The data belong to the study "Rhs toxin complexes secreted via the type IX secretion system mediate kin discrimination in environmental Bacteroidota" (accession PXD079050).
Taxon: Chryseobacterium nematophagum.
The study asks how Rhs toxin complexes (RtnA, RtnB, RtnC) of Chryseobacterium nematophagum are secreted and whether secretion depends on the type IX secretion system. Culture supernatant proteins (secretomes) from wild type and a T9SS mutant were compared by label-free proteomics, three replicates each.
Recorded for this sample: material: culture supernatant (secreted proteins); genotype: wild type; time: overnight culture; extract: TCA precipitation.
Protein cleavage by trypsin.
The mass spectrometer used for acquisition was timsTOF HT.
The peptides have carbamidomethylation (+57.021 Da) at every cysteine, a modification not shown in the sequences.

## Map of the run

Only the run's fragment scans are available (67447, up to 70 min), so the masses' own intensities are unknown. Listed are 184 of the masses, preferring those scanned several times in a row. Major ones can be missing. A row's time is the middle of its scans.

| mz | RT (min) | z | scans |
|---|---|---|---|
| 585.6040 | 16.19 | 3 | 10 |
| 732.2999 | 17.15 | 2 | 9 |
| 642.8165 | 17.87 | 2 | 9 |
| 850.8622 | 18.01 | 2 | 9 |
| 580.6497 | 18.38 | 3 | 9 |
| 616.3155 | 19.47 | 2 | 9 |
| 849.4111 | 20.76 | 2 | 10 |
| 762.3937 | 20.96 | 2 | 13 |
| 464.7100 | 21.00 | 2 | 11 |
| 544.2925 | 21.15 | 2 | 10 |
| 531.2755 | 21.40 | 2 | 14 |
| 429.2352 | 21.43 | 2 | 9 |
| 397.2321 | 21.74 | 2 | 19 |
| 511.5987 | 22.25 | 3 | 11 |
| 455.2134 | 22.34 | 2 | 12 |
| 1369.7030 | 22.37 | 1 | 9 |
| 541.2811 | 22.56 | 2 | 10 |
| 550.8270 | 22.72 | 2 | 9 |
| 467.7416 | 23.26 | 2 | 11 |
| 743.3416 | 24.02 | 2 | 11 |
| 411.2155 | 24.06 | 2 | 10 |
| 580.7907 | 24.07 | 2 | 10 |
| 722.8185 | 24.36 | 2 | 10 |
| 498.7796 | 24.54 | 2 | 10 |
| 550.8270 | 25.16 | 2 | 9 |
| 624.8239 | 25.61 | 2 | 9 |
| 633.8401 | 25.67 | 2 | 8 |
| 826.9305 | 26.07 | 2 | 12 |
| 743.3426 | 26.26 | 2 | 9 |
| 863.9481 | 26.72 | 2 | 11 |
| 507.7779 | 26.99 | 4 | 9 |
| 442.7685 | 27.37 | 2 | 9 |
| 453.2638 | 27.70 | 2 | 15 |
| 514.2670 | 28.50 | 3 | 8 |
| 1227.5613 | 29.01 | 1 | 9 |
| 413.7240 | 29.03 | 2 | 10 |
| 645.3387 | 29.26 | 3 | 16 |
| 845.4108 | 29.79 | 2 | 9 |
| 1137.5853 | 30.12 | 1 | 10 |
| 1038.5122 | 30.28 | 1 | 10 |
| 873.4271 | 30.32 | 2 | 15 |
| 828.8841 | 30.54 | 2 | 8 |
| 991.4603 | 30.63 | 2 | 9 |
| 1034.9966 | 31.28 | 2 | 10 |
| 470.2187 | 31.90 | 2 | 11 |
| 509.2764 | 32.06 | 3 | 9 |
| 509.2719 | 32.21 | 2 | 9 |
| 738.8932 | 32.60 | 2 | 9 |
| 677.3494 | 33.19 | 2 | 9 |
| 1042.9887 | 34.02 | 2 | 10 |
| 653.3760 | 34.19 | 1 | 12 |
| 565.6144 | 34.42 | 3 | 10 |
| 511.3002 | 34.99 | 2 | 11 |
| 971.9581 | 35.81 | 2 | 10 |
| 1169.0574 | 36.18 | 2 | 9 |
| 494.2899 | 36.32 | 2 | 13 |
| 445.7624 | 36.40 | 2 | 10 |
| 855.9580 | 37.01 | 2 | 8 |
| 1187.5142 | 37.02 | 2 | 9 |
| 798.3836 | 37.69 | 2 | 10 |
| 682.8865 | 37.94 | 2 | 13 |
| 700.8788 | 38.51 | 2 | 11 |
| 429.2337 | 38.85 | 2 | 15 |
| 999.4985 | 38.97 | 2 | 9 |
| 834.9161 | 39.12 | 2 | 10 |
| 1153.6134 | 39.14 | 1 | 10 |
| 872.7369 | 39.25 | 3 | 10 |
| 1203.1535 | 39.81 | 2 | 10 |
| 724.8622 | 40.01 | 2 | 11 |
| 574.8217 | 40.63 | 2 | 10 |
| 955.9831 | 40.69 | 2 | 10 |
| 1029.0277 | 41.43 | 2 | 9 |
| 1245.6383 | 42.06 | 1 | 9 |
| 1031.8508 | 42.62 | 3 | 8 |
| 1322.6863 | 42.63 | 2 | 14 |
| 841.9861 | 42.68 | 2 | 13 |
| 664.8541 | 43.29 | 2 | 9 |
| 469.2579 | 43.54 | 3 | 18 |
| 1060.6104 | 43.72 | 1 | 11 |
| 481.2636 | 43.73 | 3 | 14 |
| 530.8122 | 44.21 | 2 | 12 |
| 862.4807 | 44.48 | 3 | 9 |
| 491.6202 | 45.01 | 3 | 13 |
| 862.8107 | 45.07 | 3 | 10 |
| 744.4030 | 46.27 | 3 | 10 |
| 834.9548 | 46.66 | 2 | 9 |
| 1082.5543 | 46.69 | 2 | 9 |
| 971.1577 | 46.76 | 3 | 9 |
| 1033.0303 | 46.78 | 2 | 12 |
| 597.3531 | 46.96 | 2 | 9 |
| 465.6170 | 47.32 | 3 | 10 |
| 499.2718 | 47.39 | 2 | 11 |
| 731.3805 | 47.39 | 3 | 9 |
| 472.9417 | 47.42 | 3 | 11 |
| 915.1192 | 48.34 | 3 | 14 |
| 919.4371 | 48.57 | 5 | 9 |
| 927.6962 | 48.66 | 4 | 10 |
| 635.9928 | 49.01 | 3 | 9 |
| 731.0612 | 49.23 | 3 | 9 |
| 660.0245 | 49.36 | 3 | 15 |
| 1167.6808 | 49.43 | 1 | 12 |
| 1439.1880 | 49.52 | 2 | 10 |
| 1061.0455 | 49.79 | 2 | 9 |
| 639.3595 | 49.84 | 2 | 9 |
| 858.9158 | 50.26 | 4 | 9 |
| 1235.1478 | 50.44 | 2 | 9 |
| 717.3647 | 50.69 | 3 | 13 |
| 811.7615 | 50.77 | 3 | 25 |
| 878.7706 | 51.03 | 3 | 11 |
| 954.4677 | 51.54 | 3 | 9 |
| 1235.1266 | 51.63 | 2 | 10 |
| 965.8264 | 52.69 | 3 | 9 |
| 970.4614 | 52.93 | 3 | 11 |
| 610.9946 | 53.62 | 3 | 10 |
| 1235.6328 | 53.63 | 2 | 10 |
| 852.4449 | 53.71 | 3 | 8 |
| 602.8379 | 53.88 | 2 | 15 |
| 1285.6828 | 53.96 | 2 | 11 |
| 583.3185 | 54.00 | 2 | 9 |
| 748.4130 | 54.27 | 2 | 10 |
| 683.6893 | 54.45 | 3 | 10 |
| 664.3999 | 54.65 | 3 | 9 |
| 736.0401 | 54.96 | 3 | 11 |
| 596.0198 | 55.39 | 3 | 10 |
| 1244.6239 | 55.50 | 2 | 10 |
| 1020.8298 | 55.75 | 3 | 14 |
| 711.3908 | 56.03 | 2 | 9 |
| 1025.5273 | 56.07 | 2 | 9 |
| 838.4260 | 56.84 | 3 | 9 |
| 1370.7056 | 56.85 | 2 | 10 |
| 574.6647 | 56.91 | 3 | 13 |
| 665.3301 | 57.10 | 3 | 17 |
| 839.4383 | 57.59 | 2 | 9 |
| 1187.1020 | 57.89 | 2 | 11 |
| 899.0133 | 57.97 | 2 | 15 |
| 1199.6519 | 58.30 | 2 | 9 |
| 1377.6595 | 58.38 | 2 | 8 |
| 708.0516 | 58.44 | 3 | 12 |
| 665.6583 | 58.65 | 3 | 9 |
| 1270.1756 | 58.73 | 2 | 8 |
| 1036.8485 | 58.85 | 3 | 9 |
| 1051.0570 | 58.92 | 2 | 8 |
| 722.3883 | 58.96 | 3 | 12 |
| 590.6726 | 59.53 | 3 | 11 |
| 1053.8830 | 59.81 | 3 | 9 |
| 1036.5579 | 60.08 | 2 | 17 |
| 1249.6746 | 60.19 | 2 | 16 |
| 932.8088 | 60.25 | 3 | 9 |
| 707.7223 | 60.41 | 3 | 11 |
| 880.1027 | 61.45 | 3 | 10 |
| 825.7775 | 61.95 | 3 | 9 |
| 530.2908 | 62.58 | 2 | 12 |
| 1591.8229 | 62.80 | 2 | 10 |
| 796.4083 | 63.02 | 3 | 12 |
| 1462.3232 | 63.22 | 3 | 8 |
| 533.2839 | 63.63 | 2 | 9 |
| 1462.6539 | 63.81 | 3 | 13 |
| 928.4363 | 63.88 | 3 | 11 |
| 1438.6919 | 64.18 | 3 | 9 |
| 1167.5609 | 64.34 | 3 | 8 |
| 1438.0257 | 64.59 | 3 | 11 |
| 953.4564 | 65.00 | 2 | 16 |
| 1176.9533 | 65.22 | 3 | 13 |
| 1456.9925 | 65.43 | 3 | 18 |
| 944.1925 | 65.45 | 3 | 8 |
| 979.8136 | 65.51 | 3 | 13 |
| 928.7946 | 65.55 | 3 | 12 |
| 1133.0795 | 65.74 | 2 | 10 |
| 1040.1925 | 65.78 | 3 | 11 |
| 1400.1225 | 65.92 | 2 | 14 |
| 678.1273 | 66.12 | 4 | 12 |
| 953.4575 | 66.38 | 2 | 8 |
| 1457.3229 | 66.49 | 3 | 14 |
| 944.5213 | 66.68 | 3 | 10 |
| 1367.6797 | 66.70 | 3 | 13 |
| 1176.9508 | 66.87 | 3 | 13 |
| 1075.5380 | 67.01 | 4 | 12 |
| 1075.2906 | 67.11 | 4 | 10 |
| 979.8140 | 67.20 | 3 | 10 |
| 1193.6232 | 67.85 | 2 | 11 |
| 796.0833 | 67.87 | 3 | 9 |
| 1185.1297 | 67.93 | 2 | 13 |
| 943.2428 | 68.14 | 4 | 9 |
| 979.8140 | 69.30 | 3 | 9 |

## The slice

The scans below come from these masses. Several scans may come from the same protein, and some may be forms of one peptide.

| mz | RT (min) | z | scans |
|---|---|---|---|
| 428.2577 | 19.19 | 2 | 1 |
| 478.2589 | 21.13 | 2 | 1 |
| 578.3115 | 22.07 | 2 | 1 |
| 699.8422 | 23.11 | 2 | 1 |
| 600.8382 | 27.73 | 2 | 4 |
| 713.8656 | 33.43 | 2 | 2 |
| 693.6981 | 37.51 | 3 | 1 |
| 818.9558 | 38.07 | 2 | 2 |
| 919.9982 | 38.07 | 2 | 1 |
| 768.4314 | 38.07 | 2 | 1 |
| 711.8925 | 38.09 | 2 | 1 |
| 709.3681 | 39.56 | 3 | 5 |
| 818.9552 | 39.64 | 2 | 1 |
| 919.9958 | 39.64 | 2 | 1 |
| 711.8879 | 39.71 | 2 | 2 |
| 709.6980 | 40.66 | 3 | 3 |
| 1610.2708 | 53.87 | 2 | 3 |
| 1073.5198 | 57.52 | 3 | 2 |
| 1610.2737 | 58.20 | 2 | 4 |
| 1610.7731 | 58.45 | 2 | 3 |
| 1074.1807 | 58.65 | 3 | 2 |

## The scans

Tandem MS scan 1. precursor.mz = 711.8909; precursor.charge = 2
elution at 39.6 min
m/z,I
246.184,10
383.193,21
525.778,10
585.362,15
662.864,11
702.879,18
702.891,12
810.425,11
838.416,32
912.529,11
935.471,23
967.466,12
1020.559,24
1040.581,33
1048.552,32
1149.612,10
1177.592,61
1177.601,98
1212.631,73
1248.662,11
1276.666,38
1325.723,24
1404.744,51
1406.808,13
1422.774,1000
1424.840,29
Likeliest peptide: PIGDQGRNPIEVK (99%)
Fragment matches: y2 at 246.184, b4 at 383.193, y5 at 585.362, prec-18^2 at 702.879, a8 at 810.425, b8 at 838.416, y8 at 912.529, b9 at 935.471, a10 at 1020.559, y9 at 1040.581, b10 at 1048.552, b11 at 1177.592, y11 at 1212.631, b12 at 1276.666, y12 at 1325.723, prec at 1422.774

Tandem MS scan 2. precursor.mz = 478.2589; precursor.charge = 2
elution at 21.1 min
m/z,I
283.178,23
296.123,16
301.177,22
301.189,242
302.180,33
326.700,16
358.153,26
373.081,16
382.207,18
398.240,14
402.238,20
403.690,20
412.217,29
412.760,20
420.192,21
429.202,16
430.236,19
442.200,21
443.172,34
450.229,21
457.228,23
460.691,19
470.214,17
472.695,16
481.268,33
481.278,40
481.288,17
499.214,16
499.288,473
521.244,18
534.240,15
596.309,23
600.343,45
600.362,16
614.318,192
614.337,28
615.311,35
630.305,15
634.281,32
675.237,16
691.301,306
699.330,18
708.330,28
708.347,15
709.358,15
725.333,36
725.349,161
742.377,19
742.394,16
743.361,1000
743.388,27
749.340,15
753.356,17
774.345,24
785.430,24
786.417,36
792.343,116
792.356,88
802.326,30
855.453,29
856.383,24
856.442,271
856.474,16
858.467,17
Likeliest peptide: VIEN[+0.9840]PTPGK (99%)
Fragment matches: y3-18 at 283.178, y3 at 301.189, y4 at 402.238, b4 at 457.228, y5-18 at 481.278, y5 at 499.288, y6-18 at 596.309, y6 at 614.318, y7-18 at 725.349, y7 at 743.361, y8 at 856.442

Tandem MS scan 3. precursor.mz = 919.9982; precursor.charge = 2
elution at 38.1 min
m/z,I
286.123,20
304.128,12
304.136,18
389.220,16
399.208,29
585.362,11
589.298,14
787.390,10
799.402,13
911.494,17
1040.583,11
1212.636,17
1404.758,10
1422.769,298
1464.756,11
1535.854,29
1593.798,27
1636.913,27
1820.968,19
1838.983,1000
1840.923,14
Against scan 1, the neutral mass is about 416.21 Da heavier. The peaks in common include scan 1's y5, y9 and y11. Shifted by that mass: that scan's b4 to 799.402 (b8 here), b10 to 1464.756 (b14 here), b11 to 1593.798 (b15 here).
Likeliest peptide: MATIPIGDQGRNPIEVK (99%)
Fragment matches: b3-18 at 286.123, b3 at 304.136, b4-18 at 399.208, y5 at 585.362, b8 at 799.402, y9 at 1040.583, y11 at 1212.636, y13-18 at 1404.758, y13 at 1422.769, b14 at 1464.756, y14 at 1535.854, b15 at 1593.798, y15 at 1636.913, prec at 1838.983

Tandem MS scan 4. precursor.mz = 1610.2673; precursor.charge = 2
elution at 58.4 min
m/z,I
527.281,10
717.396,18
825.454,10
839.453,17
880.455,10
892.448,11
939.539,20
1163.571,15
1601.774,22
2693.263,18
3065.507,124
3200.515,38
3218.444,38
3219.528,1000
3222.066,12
Likeliest peptide: VQNALGEIINGYYDSGTNFPAN[+0.9840]YSVDIQR (30%) or VQNALGEIINGYYDSGTNFPANYSVDIQR at M+1 (10%) or VQ[+0.9840]NALGEIINGYYDSGTNFPANYSVDIQR (5%) or VQN[+0.9840]ALGEIINGYYDSGTNFPANYSVDIQR (5%)
Fragment matches, assuming the first: y6 at 717.396, b8 at 825.454, y7 at 880.455, y10 at 1163.571, prec-17^2 at 1601.774, prec at 3219.528

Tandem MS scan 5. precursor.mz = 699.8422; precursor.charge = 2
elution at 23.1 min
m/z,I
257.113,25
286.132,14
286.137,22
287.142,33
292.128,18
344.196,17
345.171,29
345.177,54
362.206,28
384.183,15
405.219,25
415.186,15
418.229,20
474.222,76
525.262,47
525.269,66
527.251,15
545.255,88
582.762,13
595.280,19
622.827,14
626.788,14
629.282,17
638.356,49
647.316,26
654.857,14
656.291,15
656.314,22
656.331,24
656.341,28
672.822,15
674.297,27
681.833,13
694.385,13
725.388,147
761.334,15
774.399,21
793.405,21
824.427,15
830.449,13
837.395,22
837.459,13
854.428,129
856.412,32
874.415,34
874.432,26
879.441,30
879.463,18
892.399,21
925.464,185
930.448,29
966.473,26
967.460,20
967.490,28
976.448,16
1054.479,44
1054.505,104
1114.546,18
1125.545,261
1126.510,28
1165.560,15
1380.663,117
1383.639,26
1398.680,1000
Likeliest peptide: VDAFSSSSTVPSSK (90%)
Fragment matches: b3 at 286.137, y4 at 418.229, y8-18 at 774.399, y9 at 879.441, y10 at 966.473, prec at 1398.680

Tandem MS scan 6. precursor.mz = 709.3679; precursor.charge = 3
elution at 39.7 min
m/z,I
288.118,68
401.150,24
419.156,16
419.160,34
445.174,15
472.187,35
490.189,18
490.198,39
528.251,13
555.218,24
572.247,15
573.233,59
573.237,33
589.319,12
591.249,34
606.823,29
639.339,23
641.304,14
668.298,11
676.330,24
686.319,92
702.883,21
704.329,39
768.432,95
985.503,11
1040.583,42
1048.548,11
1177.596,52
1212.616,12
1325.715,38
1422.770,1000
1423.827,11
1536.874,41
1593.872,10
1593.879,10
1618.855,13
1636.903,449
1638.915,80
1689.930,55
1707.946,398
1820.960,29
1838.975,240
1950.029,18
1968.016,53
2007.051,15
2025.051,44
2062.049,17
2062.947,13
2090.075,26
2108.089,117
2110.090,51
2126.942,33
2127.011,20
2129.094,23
Compared with scan 3, the neutral mass is about 287.10 Da heavier. Recurring here: that scan's y9, y11, y13 and y15. Shifted by that mass: that scan's b3 to 591.249 (b6 here).
Likeliest peptide: TGQ[+0.9840]MATIPIGDQGRNPIEVK (95%)
Fragment matches: b3 at 288.118, b4-18 at 401.150, b4 at 419.160, b5-18 at 472.187, b5 at 490.198, b6-18 at 573.233, b6 at 591.249, y11^2 at 606.823, a7 at 676.330, b7-18 at 686.319, y13-18^2 at 702.883, b7 at 704.329, y14^2 at 768.432, y9 at 1040.583, y11 at 1212.616, y12 at 1325.715, y13 at 1422.770, y15 at 1636.903, y16-18 at 1689.930, y16 at 1707.946, y17-18 at 1820.960, y17 at 1838.975, y18-18 at 1950.029, y18 at 1968.016, y19-18 at 2007.051, y19 at 2025.051

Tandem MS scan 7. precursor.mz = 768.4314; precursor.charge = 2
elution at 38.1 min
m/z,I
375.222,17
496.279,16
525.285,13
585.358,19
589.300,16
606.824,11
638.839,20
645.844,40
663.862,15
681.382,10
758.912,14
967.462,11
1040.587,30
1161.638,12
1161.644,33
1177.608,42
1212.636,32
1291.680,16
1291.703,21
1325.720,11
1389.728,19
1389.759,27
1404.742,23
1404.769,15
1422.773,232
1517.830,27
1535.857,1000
Relative to scan 1, this peptide measures about 113.08 Da heavier. Shared peaks include scan 1's y5, y9, y11 and y12. Moved by the same mass: that scan's b4 to 496.279 (b5 here), b10 to 1161.638 (b11 here), b12 to 1389.759 (b13 here).
Likeliest peptide: IPIGDQGRNPIEVK (99%)
Fragment matches: y3 at 375.222, b5 at 496.279, y5 at 585.358, y11^2 at 606.824, b12^2 at 645.844, y9 at 1040.587, b11 at 1161.638, y11 at 1212.636, y12 at 1325.720, b13 at 1389.759, y13-18 at 1404.769, y13 at 1422.773, prec at 1535.857

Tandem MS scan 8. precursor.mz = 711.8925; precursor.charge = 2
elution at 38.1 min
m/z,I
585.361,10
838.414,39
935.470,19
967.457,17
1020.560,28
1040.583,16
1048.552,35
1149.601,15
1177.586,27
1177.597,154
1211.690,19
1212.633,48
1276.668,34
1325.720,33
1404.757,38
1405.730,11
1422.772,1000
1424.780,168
Same precursor as scan 1, but 2 min earlier. The peaks in common include scan 1's b9, b10, b11, b12, y5, y9, y11 and y12.
Likeliest peptide: PIGDQGRNPIEVK (99%)
Fragment matches: y5 at 585.361, b8 at 838.414, b9 at 935.470, a10 at 1020.560, y9 at 1040.583, b10 at 1048.552, a11 at 1149.601, b11 at 1177.597, y11 at 1212.633, b12 at 1276.668, y12 at 1325.720, prec at 1422.772

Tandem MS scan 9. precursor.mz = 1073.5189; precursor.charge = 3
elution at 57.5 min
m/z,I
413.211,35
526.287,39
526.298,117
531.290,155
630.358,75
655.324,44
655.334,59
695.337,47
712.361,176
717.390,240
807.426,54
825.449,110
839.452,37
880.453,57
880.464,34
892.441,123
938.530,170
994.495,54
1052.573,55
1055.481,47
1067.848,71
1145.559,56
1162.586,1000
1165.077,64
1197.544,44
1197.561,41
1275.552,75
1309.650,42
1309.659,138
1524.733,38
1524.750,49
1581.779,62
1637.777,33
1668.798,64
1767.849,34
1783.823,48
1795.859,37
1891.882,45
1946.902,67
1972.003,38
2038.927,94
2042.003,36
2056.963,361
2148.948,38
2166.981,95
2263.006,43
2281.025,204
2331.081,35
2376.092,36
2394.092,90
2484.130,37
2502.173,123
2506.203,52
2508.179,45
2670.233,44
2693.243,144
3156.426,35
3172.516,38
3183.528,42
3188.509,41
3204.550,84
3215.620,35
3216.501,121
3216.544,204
Likeliest peptide: VQNALGEIINGYYDSGTNFPANYSVDIQR (99%)
Fragment matches: b4 at 413.211, b5 at 526.298, y4 at 531.290, y5 at 630.358, y11^2 at 655.334, b7-17 at 695.337, b7 at 712.361, y6 at 717.390, b8-18 at 807.426, b8 at 825.449, y7 at 880.453, b9 at 938.530, y8 at 994.495, b10 at 1052.573, y18^2 at 1055.481, prec-17^3 at 1067.848, y10-17 at 1145.559, y10 at 1162.586, y21^2 at 1197.561, y11 at 1309.650, y13 at 1524.750, y14 at 1581.779, b15 at 1637.777, y15 at 1668.798, a17 at 1767.849, y16 at 1783.823, b17 at 1795.859, b18-18 at 1891.882, y17 at 1946.902, b19-18 at 2038.927, b19 at 2056.963, y19-18 at 2148.948, y19 at 2166.981, y20-18 at 2263.006, y20 at 2281.025, y21-18 at 2376.092, y21 at 2394.092, b23-18 at 2484.130, b23 at 2502.173, b25-18 at 2670.233, y24 at 2693.243

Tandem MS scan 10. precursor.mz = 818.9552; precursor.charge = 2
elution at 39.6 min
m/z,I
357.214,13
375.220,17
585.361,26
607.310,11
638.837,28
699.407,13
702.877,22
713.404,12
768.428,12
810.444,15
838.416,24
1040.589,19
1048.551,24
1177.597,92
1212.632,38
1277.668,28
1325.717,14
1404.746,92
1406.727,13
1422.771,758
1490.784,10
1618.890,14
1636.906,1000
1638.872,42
Against scan 7, the neutral mass is about 101.05 Da heavier. The peaks in common include scan 7's y3, y5, y9, y11, y12 and y13. Shifted by that mass: that scan's b13 to 1490.784 (b14 here).
Likeliest peptide: TIPIGDQGRNPIEVK (99%)
Fragment matches: y3-18 at 357.214, y3 at 375.220, y5 at 585.361, y6 at 699.407, y13-18^2 at 702.877, y14^2 at 768.428, prec-17^2 at 810.444, y9 at 1040.589, y11 at 1212.632, y12 at 1325.717, y13-18 at 1404.746, y13 at 1422.771, b14 at 1490.784, prec at 1636.906

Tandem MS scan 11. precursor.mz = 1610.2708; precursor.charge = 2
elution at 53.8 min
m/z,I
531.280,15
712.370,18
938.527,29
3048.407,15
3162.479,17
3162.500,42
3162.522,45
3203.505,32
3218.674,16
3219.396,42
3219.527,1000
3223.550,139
Likeliest peptide: VQNALGEIIN[+0.9840]GYYDSGTNFPANYSVDIQR (30%) or VQNALGEIINGYYDSGTN[+0.9840]FPANYSVDIQR (5%) or VQNALGEIINGYYDSGTNFPAN[+0.9840]YSVDIQR (5%) or VQNALGEIINGYYDSGTNFPANYSVDIQR at M+1 (5%)
Fragment matches, assuming the first: y4 at 531.280, b7 at 712.370, b9 at 938.527, prec at 3219.527

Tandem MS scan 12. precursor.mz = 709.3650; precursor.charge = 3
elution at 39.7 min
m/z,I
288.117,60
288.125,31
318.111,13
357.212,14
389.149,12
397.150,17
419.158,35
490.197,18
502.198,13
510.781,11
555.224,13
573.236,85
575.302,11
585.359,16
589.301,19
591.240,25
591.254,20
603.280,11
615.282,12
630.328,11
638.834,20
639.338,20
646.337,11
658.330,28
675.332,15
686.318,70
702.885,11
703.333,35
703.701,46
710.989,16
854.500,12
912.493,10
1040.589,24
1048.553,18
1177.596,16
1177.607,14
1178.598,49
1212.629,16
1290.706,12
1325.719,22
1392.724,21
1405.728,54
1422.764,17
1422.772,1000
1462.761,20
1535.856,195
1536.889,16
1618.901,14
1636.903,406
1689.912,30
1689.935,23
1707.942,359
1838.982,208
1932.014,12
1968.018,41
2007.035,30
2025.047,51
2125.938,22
The same precursor as scan 6 and at about the same time. Shared peaks include scan 6's y11, y12, y13, y15, y16, y17, y18 and y19.
Likeliest peptide: TGQ[+0.9840]MATIPIGDQGRNPIEVK (95%)
Fragment matches: b3 at 288.117, GQ[+0.9840]M internal at 318.111, y3-18 at 357.212, GQ[+0.9840]MA internal at 389.149, b4 at 419.158, b5 at 490.197, b6-18 at 573.236, y5 at 585.359, b6 at 591.240, b7-18 at 686.318, y13-18^2 at 702.885, y9 at 1040.589, y11 at 1212.629, y12 at 1325.719, y13 at 1422.772, y14 at 1535.856, y15-18 at 1618.901, y15 at 1636.903, y16-18 at 1689.935, y16 at 1707.942, y17 at 1838.982, y18 at 1968.018, y19-18 at 2007.035, y19 at 2025.047

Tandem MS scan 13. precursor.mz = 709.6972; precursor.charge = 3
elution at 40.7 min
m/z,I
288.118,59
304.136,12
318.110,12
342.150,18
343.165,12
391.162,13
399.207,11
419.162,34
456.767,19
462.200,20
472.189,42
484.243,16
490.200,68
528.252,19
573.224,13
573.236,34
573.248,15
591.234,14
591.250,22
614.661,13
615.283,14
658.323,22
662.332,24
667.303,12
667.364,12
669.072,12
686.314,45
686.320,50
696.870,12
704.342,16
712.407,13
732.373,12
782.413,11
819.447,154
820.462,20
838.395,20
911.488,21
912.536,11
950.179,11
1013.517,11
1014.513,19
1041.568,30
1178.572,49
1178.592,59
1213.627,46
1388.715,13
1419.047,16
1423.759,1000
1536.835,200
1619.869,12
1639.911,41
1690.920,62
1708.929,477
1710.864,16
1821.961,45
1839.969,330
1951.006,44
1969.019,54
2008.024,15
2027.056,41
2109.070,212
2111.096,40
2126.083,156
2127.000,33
Compared with scan 6, the neutral mass is about 0.99 Da heavier. Recurring here: that scan's b3, b4, b5, b6 and b7. Moved by the same mass: that scan's y9 to 1041.568, y11 to 1213.627, y13 to 1423.759, y16 to 1708.929, y17 to 1839.969.
Likeliest peptide: TGQ[+0.9840]MATIPIGDQ[+0.9840]GRNPIEVK (95%)
Fragment matches: b3 at 288.118, MAT internal at 304.136, GQ[+0.9840]M internal at 318.110, b4 at 419.162, y8^2 at 456.767, b5-18 at 472.189, b5 at 490.200, b6-18 at 573.236, b6 at 591.250, b7-18 at 686.320, b7 at 704.342, y15^2 at 819.447, y17-18^2 at 911.488, y8 at 912.536, y19^2 at 1013.517, y9 at 1041.568, y11 at 1213.627, y13 at 1423.759, y14 at 1536.835, y15-18 at 1619.869, y16-18 at 1690.920, y16 at 1708.929, y17-18 at 1821.961, y17 at 1839.969, y18-18 at 1951.006, y18 at 1969.019, y19-18 at 2008.024

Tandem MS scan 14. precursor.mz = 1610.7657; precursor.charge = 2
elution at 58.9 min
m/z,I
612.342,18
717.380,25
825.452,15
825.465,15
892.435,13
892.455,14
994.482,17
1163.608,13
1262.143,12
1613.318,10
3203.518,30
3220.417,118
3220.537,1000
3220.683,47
Likeliest peptide: VQNALGEIIN[+0.9840]GYYDSGTNFPANYSVDIQR at M+1 (25%) or VQNALGEIIN[+0.9840]GYYDSGTN[+0.9840]FPANYSVDIQR (15%) or VQNALGEIINGYYDSGTN[+0.9840]FPANYSVDIQR at M+1 (5%)
A deamidated peptide is hard to tell from a heavier isotope of the unmodified one.
Fragment matches, assuming the first: y5-18 at 612.342, y6 at 717.380, b8 at 825.452, y8 at 994.482

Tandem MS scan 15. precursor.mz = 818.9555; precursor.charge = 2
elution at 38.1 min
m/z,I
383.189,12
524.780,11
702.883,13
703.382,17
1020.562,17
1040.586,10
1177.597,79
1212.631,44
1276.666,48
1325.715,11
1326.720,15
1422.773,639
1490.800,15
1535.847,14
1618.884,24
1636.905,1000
Same precursor as scan 10, but 2 min earlier. Recurring here: that scan's b14, y9, y11, y12 and y13.
Likeliest peptide: TIPIGDQGRNPIEVK (90%)
Fragment matches: PIGD internal at 383.189, y13-18^2 at 702.883, y13-17^2 at 703.382, y9 at 1040.586, y11 at 1212.631, y12 at 1325.715, y12 M+1 at 1326.720, y13 at 1422.773, b14 at 1490.800, y14 at 1535.847, prec at 1636.905

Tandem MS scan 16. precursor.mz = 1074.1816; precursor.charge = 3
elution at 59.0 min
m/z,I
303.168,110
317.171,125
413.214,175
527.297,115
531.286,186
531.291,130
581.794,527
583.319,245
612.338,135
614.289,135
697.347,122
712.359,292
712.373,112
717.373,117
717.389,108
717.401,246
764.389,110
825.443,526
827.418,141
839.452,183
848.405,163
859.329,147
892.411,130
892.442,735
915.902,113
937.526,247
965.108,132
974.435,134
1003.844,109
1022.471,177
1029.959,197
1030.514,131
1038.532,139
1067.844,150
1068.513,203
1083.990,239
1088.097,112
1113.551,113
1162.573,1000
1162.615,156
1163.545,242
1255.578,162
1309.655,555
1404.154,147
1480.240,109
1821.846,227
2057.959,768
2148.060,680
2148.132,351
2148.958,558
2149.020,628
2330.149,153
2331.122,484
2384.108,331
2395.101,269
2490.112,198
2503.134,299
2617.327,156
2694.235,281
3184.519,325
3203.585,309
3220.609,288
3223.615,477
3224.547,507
Likeliest peptide: VQNALGEIIN[+0.9840]GYYDSGTNFPANYSVDIQR at M+1 (75%) or VQNALGEIINGYYDSGTN[+0.9840]FPANYSVDIQR at M+1 (10%) or VQNALGEIIN[+0.9840]GYYDSGTN[+0.9840]FPANYSVDIQR (5%)
A deamidated peptide is hard to tell from a heavier isotope of the unmodified one.
Fragment matches, assuming the first: b4 at 413.214, y4 at 531.286, y10^2 at 581.794, b6 at 583.319, y5-18 at 612.338, b7 at 712.359, y6 at 717.389, b8 at 825.443, y16^2 at 892.411, prec-18^3 at 1067.844, y19^2 at 1083.990, y10 at 1162.573, y11 at 1309.655, y25^2 at 1404.154, b19 at 2057.959, y19-18 at 2148.958, y21 at 2395.101, b23 at 2503.134, y24 at 2694.235

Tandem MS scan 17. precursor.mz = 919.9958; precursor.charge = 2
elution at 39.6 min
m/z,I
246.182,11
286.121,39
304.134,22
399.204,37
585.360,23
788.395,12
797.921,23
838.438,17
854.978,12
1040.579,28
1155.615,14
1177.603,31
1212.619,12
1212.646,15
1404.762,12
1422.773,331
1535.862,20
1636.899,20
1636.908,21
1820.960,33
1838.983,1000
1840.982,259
The same precursor as scan 3, but 2 min later. Shared peaks include that scan's b3, y5, y9, y11, y13, y14 and y15.
Likeliest peptide: MATIPIGDQGRNPIEVK (99%)
Fragment matches: y2 at 246.182, b3-18 at 286.121, b3 at 304.134, b4-18 at 399.204, y5 at 585.360, b15-18^2 at 788.395, b16-17^2 at 838.438, y9 at 1040.579, y10 at 1155.615, y11 at 1212.646, y13-18 at 1404.762, y13 at 1422.773, y14 at 1535.862, y15 at 1636.899, prec at 1838.983

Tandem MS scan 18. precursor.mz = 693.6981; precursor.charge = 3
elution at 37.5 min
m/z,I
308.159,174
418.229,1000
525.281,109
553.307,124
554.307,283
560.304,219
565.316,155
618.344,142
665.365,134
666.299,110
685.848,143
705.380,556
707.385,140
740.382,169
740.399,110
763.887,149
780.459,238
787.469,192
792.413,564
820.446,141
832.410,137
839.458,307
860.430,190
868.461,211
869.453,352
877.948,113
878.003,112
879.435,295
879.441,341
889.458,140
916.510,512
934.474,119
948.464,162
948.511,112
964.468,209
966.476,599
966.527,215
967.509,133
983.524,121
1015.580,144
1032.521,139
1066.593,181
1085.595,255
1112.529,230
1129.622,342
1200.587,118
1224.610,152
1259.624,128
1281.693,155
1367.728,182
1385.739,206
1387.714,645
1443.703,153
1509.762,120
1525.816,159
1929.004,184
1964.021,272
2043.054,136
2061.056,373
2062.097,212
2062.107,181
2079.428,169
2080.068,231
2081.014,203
Relative to scan 5, the neutral mass is about 680.40 Da heavier. Recurring here: that scan's y4, y9 and y10. Shifted by that mass: scan 5's b3 to 966.527 (b9 here).
Likeliest peptide: NPIEVKVDAFSSSSTVPSSK (99%)
Fragment matches: b3-17 at 308.159, y4 at 418.229, b5 at 553.307, y6 at 618.344, y7 at 705.380, y15^2 at 763.887, b7 at 780.459, y8 at 792.413, y17^2 at 877.948, y9 at 879.441, y18^2 at 934.474, y10-18 at 948.464, b9-18 at 948.511, y10 at 966.476, b9 at 966.527, b14-18 at 1443.703, y15-17 at 1509.762

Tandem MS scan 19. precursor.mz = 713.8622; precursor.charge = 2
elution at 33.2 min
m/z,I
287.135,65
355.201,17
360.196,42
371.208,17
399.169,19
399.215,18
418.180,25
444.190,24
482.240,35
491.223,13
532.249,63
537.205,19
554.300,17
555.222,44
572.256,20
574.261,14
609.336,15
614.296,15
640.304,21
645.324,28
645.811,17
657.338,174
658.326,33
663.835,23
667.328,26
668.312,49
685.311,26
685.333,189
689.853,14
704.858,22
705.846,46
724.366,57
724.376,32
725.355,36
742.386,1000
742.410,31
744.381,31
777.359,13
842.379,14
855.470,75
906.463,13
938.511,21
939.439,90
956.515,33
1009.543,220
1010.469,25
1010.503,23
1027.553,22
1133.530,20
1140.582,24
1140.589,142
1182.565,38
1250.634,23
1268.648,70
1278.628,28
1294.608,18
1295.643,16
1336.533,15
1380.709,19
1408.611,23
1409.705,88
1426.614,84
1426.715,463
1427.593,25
Likeliest peptide: TGQMAT[-18.0106]IPIGDQGR (80%)
Fragment matches: b3 at 287.135, y3 at 360.196, b4 at 418.180, y5 at 532.249, b6-17 at 555.222, b6 at 572.256, y6 at 645.324, a7 at 657.338, b7-18 at 667.328, b7-17 at 668.312, b7 at 685.333, prec-18^2 at 704.858, y7-18 at 724.376, y7-17 at 725.355, y7 at 742.386, y8 at 855.470, y9 at 938.511, y10 at 1009.543, y11 at 1140.582, y12-18 at 1250.634, y12 at 1268.648, prec at 1426.715

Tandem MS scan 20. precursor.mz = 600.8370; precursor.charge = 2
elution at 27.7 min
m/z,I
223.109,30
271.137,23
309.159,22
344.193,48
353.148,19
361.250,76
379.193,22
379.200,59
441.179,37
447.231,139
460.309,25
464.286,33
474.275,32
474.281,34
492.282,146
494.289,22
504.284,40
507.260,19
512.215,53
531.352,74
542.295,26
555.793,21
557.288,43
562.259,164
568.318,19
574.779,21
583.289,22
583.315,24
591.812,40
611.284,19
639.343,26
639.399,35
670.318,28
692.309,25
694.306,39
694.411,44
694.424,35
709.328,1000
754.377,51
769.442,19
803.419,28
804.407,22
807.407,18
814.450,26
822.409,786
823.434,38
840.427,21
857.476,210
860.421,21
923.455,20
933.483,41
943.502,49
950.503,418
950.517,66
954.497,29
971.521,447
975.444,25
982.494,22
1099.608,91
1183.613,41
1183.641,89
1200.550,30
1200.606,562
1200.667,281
Likeliest peptide: TKNYYAVTLK (99%)
Fragment matches: b3 at 344.193, y3 at 361.250, NYY internal at 441.179, y4 at 460.309, b4 at 507.260, NYYA internal at 512.215, y5 at 531.352, b5 at 670.318, y6 at 694.411, b7-18 at 822.409, b7 at 840.427, y7 at 857.476, b8-18 at 923.455, y8-17 at 954.497, y8 at 971.521, y9 at 1099.608, prec at 1200.667
Likely co-fragmented peptide: SYKIFDQSGR (2+), giving b3 at 379.200, y4 at 447.231, b4 at 492.282, y5 at 562.259, y6 at 709.328, b6 at 754.377, y8 at 950.503

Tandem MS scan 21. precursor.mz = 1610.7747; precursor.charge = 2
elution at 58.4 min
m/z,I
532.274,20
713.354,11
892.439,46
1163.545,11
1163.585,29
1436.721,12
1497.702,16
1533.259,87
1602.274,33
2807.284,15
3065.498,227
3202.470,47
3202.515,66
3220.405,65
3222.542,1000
Likeliest peptide: VQ[+0.9840]NALGEIINGYYDSGTNFPANYSVDIQ[+0.9840]R (25%) or VQN[+0.9840]ALGEIINGYYDSGTNFPANYSVDIQ[+0.9840]R (20%)
Same sequence; the site is what is uncertain.
Fragment matches, assuming the first: y4 at 532.274, b7 at 713.354, y10 at 1163.585, b13 at 1436.721, prec-17^2 at 1602.274

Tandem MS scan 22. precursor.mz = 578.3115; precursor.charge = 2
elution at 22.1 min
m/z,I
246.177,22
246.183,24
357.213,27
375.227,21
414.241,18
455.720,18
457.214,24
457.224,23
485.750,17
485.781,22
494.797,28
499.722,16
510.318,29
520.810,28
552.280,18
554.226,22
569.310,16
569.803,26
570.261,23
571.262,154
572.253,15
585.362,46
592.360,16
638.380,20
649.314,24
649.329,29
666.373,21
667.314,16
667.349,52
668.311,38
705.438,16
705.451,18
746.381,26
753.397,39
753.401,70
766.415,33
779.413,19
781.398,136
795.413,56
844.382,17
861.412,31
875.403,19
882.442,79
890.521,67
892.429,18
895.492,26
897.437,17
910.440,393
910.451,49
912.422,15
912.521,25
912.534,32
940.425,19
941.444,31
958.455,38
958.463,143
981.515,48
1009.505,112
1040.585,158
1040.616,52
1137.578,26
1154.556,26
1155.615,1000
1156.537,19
Relative to scan 1, this peptide measures about 267.16 Da lighter. The peaks in common include scan 1's y2, y5, y8 and y9. Shifted by that mass: that scan's b8 to 571.262 (b5 here), b9 to 668.311 (b6 here), b10 to 781.398 (b7 here), b11 to 910.440 (b8 here), b12 to 1009.505 (b9 here).
Likeliest peptide: DQGRNPIEVK (99%)
Fragment matches: y2 at 246.183, y3-18 at 357.213, y3 at 375.227, b8^2 at 455.720, b4 at 457.214, b5-17 at 554.226, prec-18^2 at 569.310, prec-17^2 at 569.803, b5 at 571.262, y5 at 585.362, b6 at 668.311, a7 at 753.401, b7 at 781.398, a8 at 882.442, b8-18 at 892.429, y8-17 at 895.492, b8 at 910.440, y8 at 912.521, a9 at 981.515, b9 at 1009.505, y9 at 1040.585, prec at 1155.615

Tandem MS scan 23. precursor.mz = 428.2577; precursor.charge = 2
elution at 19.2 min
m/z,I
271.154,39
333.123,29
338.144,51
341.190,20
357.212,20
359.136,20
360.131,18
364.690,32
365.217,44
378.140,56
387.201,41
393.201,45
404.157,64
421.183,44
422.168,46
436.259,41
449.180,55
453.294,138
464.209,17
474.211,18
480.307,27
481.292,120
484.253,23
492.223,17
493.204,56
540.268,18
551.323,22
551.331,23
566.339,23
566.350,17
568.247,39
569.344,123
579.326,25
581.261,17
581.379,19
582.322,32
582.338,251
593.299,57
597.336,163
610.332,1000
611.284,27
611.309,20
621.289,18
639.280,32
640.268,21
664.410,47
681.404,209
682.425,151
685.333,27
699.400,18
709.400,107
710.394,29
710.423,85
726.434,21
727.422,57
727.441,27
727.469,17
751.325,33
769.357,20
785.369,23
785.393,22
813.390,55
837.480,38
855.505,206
Relative to scan 22, this peptide measures about 300.11 Da lighter. Shifted by that mass: scan 22's b5 to 271.154 (b2 here), b7 to 481.292 (b4 here), b8 to 610.332 (b5 here), b9 to 709.400 (b6 here).
Likeliest peptide: RNPIEVK (90%)
Fragment matches: b2 at 271.154, y3-18 at 357.212, a4 at 453.294, b4 at 481.292, a5 at 582.338, b5-17 at 593.299, b5 at 610.332, y6-18 at 681.404, y6 at 699.400, b6 at 709.400, prec at 855.505

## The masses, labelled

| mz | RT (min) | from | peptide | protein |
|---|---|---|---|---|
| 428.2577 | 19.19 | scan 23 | RNPIEVK | Streptolysin O (A0A3M7LGB3) |
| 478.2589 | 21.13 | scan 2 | VIEN[+0.9840]PTPGK | Streptolysin O (A0A3M7LGB3) |
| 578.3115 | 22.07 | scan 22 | DQGRNPIEVK | Streptolysin O (A0A3M7LGB3) |
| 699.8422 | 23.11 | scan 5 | VDAFSSSSTVPSSK | Streptolysin O (A0A3M7LGB3) |
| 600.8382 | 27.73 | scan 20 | TKNYYAVTLK | Streptolysin O (A0A3M7LGB3) |
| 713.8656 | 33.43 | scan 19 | TGQMAT[-18.0106]IPIGDQGR (uncertain) | Streptolysin O (A0A3M7LGB3), if the peptide is right |
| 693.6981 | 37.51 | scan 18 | NPIEVKVDAFSSSSTVPSSK | Streptolysin O (A0A3M7LGB3) |
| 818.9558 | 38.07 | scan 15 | TIPIGDQGRNPIEVK | Streptolysin O (A0A3M7LGB3) |
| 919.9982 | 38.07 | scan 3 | MATIPIGDQGRNPIEVK | Streptolysin O (A0A3M7LGB3) |
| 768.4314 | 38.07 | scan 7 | IPIGDQGRNPIEVK | Streptolysin O (A0A3M7LGB3) |
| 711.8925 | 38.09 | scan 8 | PIGDQGRNPIEVK | Streptolysin O (A0A3M7LGB3) |
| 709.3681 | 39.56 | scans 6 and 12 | TGQ[+0.9840]MATIPIGDQGRNPIEVK | Streptolysin O (A0A3M7LGB3) |
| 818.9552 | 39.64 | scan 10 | TIPIGDQGRNPIEVK | Streptolysin O (A0A3M7LGB3) |
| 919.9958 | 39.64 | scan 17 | MATIPIGDQGRNPIEVK | Streptolysin O (A0A3M7LGB3) |
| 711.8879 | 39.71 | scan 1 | PIGDQGRNPIEVK | Streptolysin O (A0A3M7LGB3) |
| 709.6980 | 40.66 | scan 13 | TGQ[+0.9840]MATIPIGDQ[+0.9840]GRNPIEVK | Streptolysin O (A0A3M7LGB3) |
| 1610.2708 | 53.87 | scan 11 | VQNALGEIIN[+0.9840]GYYDSGTNFPANYSVDIQR (only a guess) | Streptolysin O (A0A3M7LGB3), if the peptide is right |
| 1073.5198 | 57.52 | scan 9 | VQNALGEIINGYYDSGTNFPANYSVDIQR | Streptolysin O (A0A3M7LGB3) |
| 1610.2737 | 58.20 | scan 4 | VQNALGEIINGYYDSGTNFPAN[+0.9840]YSVDIQR (only a guess) | Streptolysin O (A0A3M7LGB3), if the peptide is right |
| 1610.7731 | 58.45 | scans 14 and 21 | VQ[+0.9840]NALGEIINGYYDSGTNFPANYSVDIQ[+0.9840]R (only a guess) | Streptolysin O (A0A3M7LGB3), if the peptide is right |
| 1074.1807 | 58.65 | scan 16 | VQNALGEIIN[+0.9840]GYYDSGTNFPANYSVDIQR at M+1 (uncertain) | Streptolysin O (A0A3M7LGB3) |

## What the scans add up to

- Scans 1, 2, 3, 5, 6, 7, 8, 9, 10, 12, 13, 15, 16, 17, 18, 20, 22 and 23: 12 peptides of Streptolysin O (D1632_04105, A0A3M7LGB3). These scans cover residues 104-175 and 209-218 of its 531 residues. Scans 4, 11, 14, 19 and 21 may belong here too.